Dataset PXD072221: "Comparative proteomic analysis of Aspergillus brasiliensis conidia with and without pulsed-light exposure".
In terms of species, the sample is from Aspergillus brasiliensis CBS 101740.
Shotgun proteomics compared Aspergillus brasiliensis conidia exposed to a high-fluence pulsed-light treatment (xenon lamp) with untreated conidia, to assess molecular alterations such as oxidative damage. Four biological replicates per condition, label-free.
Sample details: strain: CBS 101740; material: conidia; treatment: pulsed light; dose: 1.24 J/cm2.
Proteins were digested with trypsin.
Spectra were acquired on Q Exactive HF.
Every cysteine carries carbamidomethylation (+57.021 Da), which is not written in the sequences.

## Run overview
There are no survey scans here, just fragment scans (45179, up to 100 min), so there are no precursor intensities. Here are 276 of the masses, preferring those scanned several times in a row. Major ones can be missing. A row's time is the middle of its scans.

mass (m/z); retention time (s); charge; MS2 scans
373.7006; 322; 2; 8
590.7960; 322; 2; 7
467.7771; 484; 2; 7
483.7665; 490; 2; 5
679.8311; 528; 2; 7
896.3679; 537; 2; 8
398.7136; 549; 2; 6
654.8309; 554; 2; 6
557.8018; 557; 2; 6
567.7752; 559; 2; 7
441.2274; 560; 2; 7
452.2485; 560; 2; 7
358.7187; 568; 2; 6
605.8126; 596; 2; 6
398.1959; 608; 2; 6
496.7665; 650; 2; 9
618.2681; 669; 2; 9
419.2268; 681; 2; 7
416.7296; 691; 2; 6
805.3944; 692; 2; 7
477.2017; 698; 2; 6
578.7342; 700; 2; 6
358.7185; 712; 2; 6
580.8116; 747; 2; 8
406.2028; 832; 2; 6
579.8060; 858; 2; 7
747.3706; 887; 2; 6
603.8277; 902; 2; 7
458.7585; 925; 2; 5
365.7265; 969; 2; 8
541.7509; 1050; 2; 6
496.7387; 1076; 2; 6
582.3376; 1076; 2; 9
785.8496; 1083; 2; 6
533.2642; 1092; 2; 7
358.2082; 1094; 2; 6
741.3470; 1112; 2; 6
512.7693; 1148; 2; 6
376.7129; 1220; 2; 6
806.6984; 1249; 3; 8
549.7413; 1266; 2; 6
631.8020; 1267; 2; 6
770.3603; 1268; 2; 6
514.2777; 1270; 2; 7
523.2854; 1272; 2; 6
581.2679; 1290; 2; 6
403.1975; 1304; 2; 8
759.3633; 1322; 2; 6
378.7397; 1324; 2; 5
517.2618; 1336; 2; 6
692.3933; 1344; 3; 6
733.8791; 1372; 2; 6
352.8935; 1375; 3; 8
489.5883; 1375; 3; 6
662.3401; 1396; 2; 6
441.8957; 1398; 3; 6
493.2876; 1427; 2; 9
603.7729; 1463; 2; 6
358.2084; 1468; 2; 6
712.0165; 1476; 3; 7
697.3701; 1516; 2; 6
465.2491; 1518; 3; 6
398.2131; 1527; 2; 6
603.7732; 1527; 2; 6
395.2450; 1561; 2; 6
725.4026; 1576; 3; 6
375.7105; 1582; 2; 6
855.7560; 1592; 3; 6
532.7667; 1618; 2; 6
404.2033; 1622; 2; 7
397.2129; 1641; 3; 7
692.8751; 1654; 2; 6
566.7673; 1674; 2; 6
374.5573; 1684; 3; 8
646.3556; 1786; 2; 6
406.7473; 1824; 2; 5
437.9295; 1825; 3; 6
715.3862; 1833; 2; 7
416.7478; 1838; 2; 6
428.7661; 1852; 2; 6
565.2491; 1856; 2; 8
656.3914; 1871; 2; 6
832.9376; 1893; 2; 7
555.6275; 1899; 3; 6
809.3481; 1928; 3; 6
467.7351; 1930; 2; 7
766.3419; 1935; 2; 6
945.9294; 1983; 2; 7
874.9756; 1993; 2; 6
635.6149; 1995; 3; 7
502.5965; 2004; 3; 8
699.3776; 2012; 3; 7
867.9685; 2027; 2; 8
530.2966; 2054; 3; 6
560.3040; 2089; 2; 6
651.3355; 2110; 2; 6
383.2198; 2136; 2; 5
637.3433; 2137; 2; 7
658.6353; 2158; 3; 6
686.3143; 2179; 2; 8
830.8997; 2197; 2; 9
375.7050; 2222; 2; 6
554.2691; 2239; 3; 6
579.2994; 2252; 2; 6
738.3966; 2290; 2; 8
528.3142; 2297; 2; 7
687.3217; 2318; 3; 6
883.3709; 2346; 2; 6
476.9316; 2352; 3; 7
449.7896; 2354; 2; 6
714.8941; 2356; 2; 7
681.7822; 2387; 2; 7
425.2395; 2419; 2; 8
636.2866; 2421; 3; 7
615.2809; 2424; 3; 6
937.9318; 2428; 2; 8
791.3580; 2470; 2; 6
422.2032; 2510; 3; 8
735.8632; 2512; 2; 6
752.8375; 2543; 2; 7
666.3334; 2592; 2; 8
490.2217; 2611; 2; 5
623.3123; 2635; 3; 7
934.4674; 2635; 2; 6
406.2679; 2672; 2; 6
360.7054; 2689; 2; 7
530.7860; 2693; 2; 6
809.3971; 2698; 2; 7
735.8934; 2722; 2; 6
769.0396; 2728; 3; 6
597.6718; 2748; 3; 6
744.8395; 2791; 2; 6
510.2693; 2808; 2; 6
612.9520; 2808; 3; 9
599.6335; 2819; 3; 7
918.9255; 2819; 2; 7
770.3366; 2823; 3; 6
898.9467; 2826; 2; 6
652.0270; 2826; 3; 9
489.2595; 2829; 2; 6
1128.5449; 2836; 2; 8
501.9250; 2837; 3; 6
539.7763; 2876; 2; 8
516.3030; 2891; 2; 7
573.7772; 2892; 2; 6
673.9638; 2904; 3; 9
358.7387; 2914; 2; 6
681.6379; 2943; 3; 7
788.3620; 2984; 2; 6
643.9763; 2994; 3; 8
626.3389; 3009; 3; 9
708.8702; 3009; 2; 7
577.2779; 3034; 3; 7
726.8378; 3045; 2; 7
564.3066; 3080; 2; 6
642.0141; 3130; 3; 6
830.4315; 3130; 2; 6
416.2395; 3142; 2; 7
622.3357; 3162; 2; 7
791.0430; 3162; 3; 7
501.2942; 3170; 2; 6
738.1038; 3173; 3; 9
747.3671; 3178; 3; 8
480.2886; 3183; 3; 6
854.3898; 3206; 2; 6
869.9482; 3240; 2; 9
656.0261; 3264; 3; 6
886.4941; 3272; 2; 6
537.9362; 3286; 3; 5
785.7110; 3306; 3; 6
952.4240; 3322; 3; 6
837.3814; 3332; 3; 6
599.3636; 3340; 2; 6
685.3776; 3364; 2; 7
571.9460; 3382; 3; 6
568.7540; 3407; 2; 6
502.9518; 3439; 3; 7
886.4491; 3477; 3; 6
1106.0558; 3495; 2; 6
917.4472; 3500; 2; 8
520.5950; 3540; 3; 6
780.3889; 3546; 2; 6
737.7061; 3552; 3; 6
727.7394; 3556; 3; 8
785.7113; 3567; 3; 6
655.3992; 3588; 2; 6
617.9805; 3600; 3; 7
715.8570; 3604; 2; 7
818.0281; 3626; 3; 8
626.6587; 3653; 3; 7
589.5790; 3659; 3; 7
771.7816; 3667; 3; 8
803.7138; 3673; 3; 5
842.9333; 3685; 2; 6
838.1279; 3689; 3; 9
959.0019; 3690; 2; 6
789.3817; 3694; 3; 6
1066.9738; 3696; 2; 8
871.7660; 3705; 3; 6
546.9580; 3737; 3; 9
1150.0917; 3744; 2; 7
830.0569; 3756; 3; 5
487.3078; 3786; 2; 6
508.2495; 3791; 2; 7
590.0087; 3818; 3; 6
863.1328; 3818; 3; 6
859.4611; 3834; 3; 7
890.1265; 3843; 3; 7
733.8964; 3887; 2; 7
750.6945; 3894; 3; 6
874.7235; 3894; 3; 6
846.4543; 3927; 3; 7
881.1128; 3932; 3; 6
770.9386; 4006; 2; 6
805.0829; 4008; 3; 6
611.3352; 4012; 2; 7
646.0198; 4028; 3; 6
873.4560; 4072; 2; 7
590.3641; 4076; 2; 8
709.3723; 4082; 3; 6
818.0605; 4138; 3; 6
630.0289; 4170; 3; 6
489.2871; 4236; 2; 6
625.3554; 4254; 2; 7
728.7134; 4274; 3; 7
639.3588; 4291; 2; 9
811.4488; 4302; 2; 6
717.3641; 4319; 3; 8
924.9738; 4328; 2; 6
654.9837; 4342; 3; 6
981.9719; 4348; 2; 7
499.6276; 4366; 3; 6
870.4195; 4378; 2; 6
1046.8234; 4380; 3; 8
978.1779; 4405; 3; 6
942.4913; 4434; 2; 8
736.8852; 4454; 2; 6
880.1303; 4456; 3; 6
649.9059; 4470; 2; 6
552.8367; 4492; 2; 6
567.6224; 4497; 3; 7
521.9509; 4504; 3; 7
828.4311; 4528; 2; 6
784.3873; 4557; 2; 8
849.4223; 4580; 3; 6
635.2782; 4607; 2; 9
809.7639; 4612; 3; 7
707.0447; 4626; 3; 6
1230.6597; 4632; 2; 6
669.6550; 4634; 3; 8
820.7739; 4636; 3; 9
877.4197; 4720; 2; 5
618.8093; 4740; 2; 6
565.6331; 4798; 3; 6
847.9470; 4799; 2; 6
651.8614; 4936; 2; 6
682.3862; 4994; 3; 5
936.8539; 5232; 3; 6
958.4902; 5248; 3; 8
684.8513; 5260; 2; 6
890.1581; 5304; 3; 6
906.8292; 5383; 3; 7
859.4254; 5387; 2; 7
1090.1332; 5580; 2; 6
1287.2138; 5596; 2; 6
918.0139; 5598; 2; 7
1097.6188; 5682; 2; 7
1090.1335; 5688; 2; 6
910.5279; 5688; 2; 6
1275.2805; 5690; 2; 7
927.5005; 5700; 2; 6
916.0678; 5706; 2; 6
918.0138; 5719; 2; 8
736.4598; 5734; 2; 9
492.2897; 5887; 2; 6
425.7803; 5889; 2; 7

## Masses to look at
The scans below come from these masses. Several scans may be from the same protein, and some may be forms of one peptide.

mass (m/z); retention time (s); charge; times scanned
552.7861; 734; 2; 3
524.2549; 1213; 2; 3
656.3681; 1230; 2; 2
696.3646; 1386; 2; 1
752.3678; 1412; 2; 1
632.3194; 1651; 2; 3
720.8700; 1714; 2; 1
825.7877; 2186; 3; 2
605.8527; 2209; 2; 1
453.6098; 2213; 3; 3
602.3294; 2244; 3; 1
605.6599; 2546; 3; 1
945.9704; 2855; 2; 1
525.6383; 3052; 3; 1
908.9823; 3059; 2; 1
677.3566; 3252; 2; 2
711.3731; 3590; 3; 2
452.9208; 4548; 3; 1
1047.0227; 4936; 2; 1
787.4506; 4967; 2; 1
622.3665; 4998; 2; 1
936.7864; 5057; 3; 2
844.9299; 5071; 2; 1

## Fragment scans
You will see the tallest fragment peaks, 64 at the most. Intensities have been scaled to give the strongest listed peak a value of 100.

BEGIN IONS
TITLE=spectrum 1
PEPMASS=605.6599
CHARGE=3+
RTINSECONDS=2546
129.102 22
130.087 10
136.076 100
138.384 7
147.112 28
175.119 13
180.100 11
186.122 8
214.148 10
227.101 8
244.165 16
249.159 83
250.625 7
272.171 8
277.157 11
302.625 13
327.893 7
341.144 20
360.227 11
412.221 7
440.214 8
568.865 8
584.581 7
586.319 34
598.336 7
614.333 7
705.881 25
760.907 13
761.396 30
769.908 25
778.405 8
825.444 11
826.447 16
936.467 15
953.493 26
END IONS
Annotation:
y1 147.112
y3 360.227
y5 586.319
y12 2+ 705.881
y13 2+ 769.908
y14 2+ 826.447
b2 277.157
y1-H2O 129.102
y1-NH3 130.087
y13-H2O 2+ 760.907
y13-NH3 2+ 761.396
a2 249.159
int PE 227.101
int PEN 341.144
int PENV 440.214
immonium Y 136.076
Matches:
- YIQSEERLPIPENVK - 90%
From: Large ribosomal subunit protein uL6 alpha-beta domain-containing protein (ASPBRDRAFT_41871, A0A1L9UQW2)

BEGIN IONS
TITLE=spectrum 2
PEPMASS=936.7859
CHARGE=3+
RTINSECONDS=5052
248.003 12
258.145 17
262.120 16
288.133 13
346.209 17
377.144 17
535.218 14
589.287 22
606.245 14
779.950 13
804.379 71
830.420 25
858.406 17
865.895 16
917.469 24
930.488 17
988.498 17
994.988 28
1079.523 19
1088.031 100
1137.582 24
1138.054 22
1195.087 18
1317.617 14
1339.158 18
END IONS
Annotation:
y3 346.209
y5 589.287
y7 804.379
y8 917.469
y9 988.498
y15 2+ 830.420
y17 2+ 930.488
y18 2+ 994.988
y19 2+ 1088.031
y20 2+ 1137.582
y21 2+ 1195.087
b5 535.218
y2-NH3 258.145
y19-NH3 2+ 1079.523
b3-H2O 288.133
int FN 262.120
int FND 377.144
Matches:
- ASFNDVWETVRGEVETAISQNEAQK - 90%
From: Uncharacterized protein (ASPBRDRAFT_256920, A0A1L9V2R8)

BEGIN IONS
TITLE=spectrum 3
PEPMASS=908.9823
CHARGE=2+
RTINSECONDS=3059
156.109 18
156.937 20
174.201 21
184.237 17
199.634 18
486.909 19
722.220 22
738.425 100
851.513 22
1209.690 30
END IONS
Annotation:
y6 738.425
y7 851.513
y11 1209.690
Matches:
- SQYQTGSTILPPLQQR - 60%
From: Velvet domain-containing protein (ASPBRDRAFT_598754, A0A1L9UH14), if the peptide is right

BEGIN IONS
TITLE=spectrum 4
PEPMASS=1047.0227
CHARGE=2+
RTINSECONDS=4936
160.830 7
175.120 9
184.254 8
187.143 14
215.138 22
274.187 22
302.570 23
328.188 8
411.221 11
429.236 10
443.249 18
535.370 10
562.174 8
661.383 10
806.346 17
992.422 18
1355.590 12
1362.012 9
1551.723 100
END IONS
Annotation:
y1 175.120
y2 274.187
y7 806.346
y8 992.422
y11 1355.590
y13 1551.723
b2 215.138
b4 443.249
a2 187.143
int LDV 328.188
int DVPV 411.221
int TLDV 429.236
Matches:
- LTLDVPVYTVWGACEDVR - 90%
From: Uncharacterized protein (ASPBRDRAFT_256920, A0A1L9V2R8)

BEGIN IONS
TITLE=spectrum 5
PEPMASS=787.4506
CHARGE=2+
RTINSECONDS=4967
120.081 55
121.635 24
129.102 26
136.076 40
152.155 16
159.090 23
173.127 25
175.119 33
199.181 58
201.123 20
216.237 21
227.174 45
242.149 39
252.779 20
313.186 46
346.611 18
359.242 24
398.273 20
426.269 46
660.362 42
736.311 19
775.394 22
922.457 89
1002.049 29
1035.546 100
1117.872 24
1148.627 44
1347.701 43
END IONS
Annotation:
y1 175.119
y3 359.242
y6 660.362
y7 775.394
y8 922.457
y9 1035.546
y10 1148.627
y13 1347.701
b2 227.174
b5 426.269
a2 199.181
a5 398.273
int LAG 242.149
int LAGA 313.186
immonium F 120.081
Matches:
- LLAGAIIFDSVDIAR - 99%
From: FAD-binding PCMH-type domain-containing protein (ASPBRDRAFT_72631, A0A1L9URC6)

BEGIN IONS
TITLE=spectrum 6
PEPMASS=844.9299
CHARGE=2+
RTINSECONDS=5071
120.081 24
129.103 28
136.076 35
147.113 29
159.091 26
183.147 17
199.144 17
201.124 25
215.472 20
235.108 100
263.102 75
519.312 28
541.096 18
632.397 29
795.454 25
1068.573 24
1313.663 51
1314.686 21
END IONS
Annotation:
y1 147.113
y5 519.312
y6 632.397
y7 795.454
y9 1068.573
y12 1313.663
b2 263.102
y1-H2O 129.103
y2-NH3 201.124
a2 235.108
immonium F 120.081
immonium Y 136.076
Matches:
- DFLSGTCLYLTSLAK - 99%
From: Mannose-1-phosphate guanyltransferase (ASPBRDRAFT_196573, A0A1L9UHB7)

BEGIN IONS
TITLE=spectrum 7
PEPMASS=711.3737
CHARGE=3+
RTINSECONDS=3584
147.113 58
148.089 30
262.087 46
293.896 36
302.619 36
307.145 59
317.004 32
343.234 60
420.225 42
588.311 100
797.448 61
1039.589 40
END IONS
Annotation:
y1 147.113
y2 307.145
y3 420.225
y5 588.311
b7 797.448
b9 1039.589
Matches:
- IELRPTSIEQETFPAICK - 90%
From: Mannose-1-phosphate guanyltransferase (ASPBRDRAFT_196573, A0A1L9UHB7)

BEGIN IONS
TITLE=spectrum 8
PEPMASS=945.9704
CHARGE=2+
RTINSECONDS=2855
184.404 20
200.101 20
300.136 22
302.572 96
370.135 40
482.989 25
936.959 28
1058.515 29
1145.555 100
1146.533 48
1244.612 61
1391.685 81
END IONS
Annotation:
y9 1058.515
y10 1145.555
y11 1244.612
y12 1391.685
b4-NH3 370.135
p-H2O 2+ 936.959
Matches:
- QSNGLFVSNVENEQAVR - 90%
From: Uncharacterized protein (ASPBRDRAFT_256920, A0A1L9V2R8)

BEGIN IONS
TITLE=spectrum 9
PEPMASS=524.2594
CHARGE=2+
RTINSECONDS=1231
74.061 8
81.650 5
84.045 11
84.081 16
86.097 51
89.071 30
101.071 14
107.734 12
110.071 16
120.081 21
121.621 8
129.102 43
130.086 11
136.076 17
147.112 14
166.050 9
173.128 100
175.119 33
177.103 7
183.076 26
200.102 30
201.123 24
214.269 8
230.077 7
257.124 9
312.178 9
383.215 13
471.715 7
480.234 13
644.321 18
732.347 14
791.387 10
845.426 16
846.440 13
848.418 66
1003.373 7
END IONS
Annotation:
y1 175.119
y2 312.178
y3 383.215
y5 644.321
y6 791.387
y7 848.418
b2 200.102
b3 257.124
y8-NH3 2+ 480.234
b2-NH3 183.076
immonium Q-NH3 84.045
immonium Q 101.071
immonium H 110.071
immonium F 120.081
Matches:
- AQGFNFAHR - 99%
From: Uncharacterized protein (ASPBRDRAFT_256920, A0A1L9V2R8)

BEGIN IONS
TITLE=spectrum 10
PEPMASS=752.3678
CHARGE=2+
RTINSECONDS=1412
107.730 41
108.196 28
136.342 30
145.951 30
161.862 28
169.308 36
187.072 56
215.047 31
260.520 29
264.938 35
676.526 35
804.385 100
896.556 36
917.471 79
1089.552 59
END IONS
Annotation:
y7 804.385
y8 917.471
y10 1089.552
b2 187.072
Matches:
- GEVETAISQNEAQK - 90%
From: Uncharacterized protein (ASPBRDRAFT_256920, A0A1L9V2R8)

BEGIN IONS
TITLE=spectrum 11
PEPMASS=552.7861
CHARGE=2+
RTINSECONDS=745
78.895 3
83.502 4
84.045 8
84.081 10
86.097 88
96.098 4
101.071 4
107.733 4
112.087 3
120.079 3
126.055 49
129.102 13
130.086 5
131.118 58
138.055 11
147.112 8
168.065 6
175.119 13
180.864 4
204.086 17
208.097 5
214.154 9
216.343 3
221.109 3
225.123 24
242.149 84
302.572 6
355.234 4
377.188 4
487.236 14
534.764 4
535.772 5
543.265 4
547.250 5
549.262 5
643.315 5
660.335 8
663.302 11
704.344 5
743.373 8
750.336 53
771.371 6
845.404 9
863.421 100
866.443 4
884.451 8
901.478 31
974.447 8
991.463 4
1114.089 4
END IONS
Annotation: no ion series assigned
Matches: unidentified

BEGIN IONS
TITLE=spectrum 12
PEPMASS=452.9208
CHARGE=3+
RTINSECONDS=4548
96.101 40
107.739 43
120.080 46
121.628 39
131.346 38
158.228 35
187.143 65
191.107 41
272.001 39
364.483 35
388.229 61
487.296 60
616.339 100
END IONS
Annotation:
y3 388.229
y4 487.296
y5 616.339
a2 187.143
Matches:
- TLLDNALEVVNR - 90%
From: Uncharacterized protein (ASPBRDRAFT_256920, A0A1L9V2R8)

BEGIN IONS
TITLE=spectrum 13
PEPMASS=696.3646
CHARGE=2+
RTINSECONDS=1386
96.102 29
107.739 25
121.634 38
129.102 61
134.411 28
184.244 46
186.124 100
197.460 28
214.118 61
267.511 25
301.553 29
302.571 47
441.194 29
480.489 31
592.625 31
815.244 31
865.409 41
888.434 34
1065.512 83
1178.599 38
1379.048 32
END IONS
Annotation:
y7 865.409
y9 1065.512
y10 1178.599
b2 214.118
a2 186.124
Matches:
- NVISIEMHHGVR - 90%
From: Large ribosomal subunit protein uL6 alpha-beta domain-containing protein (ASPBRDRAFT_41871, A0A1L9UQW2)

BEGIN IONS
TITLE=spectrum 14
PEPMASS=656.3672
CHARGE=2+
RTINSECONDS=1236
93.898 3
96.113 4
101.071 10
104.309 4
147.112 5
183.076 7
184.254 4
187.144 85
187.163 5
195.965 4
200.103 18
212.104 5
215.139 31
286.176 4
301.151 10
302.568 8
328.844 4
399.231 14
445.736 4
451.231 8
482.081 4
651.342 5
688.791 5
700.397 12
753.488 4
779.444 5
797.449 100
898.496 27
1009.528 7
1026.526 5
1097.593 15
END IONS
Annotation:
y1 147.112
y6 700.397
y7 797.449
y7 2+ 399.231
y8 898.496
y10 1097.593
b2 215.139
b3 286.176
y7-H2O 779.444
y9-NH3 1009.528
a2 187.144
int AQ 200.103
int AQT 301.151
int PPQQ 451.231
int PPQQSI 651.342
immonium Q 101.071
Matches:
- TIAQTPPQQSIK - 99%
From: Uncharacterized protein (ASPBRDRAFT_256920, A0A1L9V2R8)

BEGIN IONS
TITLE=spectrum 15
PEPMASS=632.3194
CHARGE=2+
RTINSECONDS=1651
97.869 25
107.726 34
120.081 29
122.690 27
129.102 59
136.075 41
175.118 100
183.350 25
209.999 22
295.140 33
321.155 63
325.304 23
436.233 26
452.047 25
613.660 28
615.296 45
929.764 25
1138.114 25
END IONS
Annotation: no ion series assigned
Matches: unknown

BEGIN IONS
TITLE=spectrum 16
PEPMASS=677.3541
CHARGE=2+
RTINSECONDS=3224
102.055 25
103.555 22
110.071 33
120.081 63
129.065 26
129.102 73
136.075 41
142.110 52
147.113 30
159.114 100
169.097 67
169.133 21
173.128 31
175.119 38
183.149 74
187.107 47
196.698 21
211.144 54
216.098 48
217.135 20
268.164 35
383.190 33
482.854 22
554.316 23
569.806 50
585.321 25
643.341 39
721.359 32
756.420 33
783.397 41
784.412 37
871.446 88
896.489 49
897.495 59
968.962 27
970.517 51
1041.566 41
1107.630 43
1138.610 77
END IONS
Annotation:
y1 175.119
y5 643.341
y6 756.420
y7 871.446
y8 970.517
y9 1041.566
y10 1138.610
y10 2+ 569.806
b2 216.098
int PAV 268.164
int PAVD 383.190
immonium E 102.055
Matches:
- TNPAVDLEELPR - 99%
From: Metallo-beta-lactamase domain-containing protein (ASPBRDRAFT_121836, A0A1L9UQM5)

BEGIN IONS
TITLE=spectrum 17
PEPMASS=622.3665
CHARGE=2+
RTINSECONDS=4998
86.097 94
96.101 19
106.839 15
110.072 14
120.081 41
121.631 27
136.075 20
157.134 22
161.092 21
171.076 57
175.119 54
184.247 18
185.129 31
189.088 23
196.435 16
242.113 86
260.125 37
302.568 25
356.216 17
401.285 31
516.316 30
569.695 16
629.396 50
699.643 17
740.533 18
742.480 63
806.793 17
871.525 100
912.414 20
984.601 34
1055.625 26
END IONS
Annotation:
y1 175.119
y3 401.285
y4 516.316
y5 629.396
y6 742.480
y7 871.525
y8 984.601
b2 189.088
b3 260.125
b2-H2O 171.076
b3-H2O 242.113
a2 161.092
int AI-CO 157.134
int AI 185.129
int IEL 356.216
immonium L/I 86.097
Matches:
- TSAIELLDLIR - 99%
From: SCD domain-containing protein (ASPBRDRAFT_137034, A0A1L9U5D4)

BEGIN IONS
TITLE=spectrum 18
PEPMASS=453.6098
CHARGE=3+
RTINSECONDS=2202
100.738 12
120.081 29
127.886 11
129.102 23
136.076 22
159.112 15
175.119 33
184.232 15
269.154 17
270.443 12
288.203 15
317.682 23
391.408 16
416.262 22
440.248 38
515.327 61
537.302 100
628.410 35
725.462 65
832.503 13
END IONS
Annotation:
y1 175.119
y2 288.203
y3 416.262
y4 515.327
y5 628.410
y6 725.462
b4 440.248
b5 537.302
b5 2+ 269.154
b6 2+ 317.682
Matches:
- KPVDPPPIVQIR - 99%
From: Velvet domain-containing protein (ASPBRDRAFT_598754, A0A1L9UH14)

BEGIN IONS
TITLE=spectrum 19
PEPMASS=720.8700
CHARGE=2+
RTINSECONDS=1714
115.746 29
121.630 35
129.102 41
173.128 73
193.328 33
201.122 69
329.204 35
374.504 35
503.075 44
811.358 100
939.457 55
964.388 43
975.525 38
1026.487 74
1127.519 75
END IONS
Annotation:
y7 811.358
y8 939.457
y9 1026.487
y10 1127.519
b2 201.122
a2 173.128
Matches:
- SILTSKGEDSFTR - 90%
From: Metallo-beta-lactamase domain-containing protein (ASPBRDRAFT_121836, A0A1L9UQM5)

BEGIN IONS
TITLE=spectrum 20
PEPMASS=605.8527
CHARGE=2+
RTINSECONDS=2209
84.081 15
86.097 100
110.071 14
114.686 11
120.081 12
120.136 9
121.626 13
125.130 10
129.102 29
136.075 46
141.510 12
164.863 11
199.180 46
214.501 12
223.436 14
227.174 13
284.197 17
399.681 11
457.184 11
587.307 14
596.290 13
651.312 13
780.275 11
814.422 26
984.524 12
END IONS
Annotation:
y8 814.422
y10 984.524
b2 227.174
b3 284.197
y1-H2O 129.102
a2 199.180
immonium K-NH3 84.081
immonium L/I 86.097
immonium H 110.071
Matches:
- LLGLGGAVVM(+15.99)HK - 90%
From: Uncharacterized protein (ASPBRDRAFT_256920, A0A1L9V2R8)

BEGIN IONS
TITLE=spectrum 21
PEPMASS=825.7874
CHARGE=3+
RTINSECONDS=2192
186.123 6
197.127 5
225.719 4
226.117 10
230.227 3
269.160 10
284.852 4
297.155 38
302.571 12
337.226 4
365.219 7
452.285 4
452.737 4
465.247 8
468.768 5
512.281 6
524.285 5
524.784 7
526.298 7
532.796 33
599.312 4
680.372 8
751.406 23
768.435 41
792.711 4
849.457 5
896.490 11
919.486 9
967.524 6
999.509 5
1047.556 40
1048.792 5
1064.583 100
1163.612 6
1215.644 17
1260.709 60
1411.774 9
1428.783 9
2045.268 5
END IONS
Annotation:
y8 768.435
y10 896.490
y11 967.524
y12 1064.583
y12 2+ 532.796
y14 1260.709
y16 1428.783
b5 512.281
b7 680.372
b8 751.406
b10 919.486
b11 1047.556
b11 2+ 524.285
b13 1215.644
b15 1411.774
y5-NH3 526.298
b3-H2O 269.160
b13-H2O 2+ 599.312
int GK 186.123
int PV 197.127
int PQ 226.117
int QPA 297.155
int PAPV 365.219
int PQPAA 465.247
b11 2+ M+1 524.784
Matches:
- TGKPQPAAPAQPAPVPAGAPAGIASPR - 90%
From: Uncharacterized protein (ASPBRDRAFT_256920, A0A1L9V2R8)

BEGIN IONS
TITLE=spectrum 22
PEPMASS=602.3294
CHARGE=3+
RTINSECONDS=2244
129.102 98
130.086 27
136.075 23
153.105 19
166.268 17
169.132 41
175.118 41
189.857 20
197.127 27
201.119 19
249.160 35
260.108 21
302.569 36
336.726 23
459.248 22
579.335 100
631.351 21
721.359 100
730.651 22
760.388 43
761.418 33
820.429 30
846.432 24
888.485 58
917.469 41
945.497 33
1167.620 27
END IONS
Annotation:
y1 175.118
y6 721.359
y7 820.429
y8 917.469
y8 2+ 459.248
y14 2+ 846.432
b5 631.351
b6 760.388
b7 888.485
a2 201.119
Matches:
- IDRFVEKPVEFVGNR - 99%
From: Mannose-1-phosphate guanyltransferase (ASPBRDRAFT_196573, A0A1L9UHB7)

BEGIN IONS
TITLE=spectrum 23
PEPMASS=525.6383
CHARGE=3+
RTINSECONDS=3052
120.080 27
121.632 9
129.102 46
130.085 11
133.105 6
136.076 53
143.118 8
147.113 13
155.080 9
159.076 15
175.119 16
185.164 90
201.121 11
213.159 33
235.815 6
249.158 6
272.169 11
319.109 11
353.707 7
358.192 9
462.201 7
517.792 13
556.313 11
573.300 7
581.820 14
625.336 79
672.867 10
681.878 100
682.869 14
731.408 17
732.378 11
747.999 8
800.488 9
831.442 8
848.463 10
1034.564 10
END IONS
Annotation:
y1 175.119
y2 272.169
y7 848.463
y9 1034.564
y9 2+ 517.792
y10 2+ 581.820
y11 2+ 625.336
y12 2+ 681.878
y13 2+ 731.408
b2 213.159
y6-NH3 732.378
y7-NH3 831.442
y10-NH3 2+ 573.300
y12-H2O 2+ 672.867
a2 185.164
int LS 201.121
immonium F 120.080
Matches:
- LVLSQSVVSSFRPR - 99%
From: Reticulon-like protein (ASPBRDRAFT_73790, A0A1L9UNV0)

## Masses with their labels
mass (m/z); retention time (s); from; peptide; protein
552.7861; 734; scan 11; not assigned; -
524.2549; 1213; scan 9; AQGFNFAHR; Uncharacterized protein (A0A1L9V2R8)
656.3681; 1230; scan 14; TIAQTPPQQSIK; Uncharacterized protein (A0A1L9V2R8)
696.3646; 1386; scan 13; NVISIEMHHGVR; Large ribosomal subunit protein uL6 alpha-beta domain-containing protein (A0A1L9UQW2)
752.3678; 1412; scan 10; GEVETAISQNEAQK; Uncharacterized protein (A0A1L9V2R8)
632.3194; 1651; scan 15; not assigned; -
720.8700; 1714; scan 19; SILTSKGEDSFTR; Metallo-beta-lactamase domain-containing protein (A0A1L9UQM5)
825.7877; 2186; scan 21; TGKPQPAAPAQPAPVPAGAPAGIASPR; Uncharacterized protein (A0A1L9V2R8)
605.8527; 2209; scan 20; LLGLGGAVVM(+15.99)HK; Uncharacterized protein (A0A1L9V2R8)
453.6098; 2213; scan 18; KPVDPPPIVQIR; Velvet domain-containing protein (A0A1L9UH14)
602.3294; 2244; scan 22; IDRFVEKPVEFVGNR; Mannose-1-phosphate guanyltransferase (A0A1L9UHB7)
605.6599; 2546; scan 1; YIQSEERLPIPENVK; Large ribosomal subunit protein uL6 alpha-beta domain-containing protein (A0A1L9UQW2)
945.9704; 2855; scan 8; QSNGLFVSNVENEQAVR; Uncharacterized protein (A0A1L9V2R8)
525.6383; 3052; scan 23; LVLSQSVVSSFRPR; Reticulon-like protein (A0A1L9UNV0)
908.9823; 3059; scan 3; SQYQTGSTILPPLQQR (uncertain); Velvet domain-containing protein (A0A1L9UH14), if the peptide is right
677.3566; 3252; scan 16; TNPAVDLEELPR; Metallo-beta-lactamase domain-containing protein (A0A1L9UQM5)
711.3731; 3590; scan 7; IELRPTSIEQETFPAICK; Mannose-1-phosphate guanyltransferase (A0A1L9UHB7)
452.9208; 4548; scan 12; TLLDNALEVVNR; Uncharacterized protein (A0A1L9V2R8)
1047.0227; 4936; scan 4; LTLDVPVYTVWGACEDVR; Uncharacterized protein (A0A1L9V2R8)
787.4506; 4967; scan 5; LLAGAIIFDSVDIAR; FAD-binding PCMH-type domain-containing protein (A0A1L9URC6)
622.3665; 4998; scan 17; TSAIELLDLIR; SCD domain-containing protein (A0A1L9U5D4)
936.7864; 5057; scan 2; ASFNDVWETVRGEVETAISQNEAQK; Uncharacterized protein (A0A1L9V2R8)
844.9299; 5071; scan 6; DFLSGTCLYLTSLAK; Mannose-1-phosphate guanyltransferase (A0A1L9UHB7)

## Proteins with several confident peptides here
- Scans 1 and 13: 2 peptides of Large ribosomal subunit protein uL6 alpha-beta domain-containing protein (ASPBRDRAFT_41871, A0A1L9UQW2). These scans cover residues 3-17 and 51-62 of its 192 residues.
- Scans 2, 4, 8, 9, 10, 12, 14, 20 and 21: 9 peptides of Uncharacterized protein (ASPBRDRAFT_256920, A0A1L9V2R8). These scans cover residues 112-123, 144-161, 196-207, 309-345, 405-440 and 537-553 of its 703 residues.
- Scans 6, 7 and 22: 3 peptides of Mannose-1-phosphate guanyltransferase (ASPBRDRAFT_196573, A0A1L9UHB7). These scans cover residues 157-171, 187-204 and 225-239 of its 364 residues.
- Scans 16 and 19: 2 peptides of Metallo-beta-lactamase domain-containing protein (ASPBRDRAFT_121836, A0A1L9UQM5). These scans cover residues 95-106 and 142-154 of its 346 residues.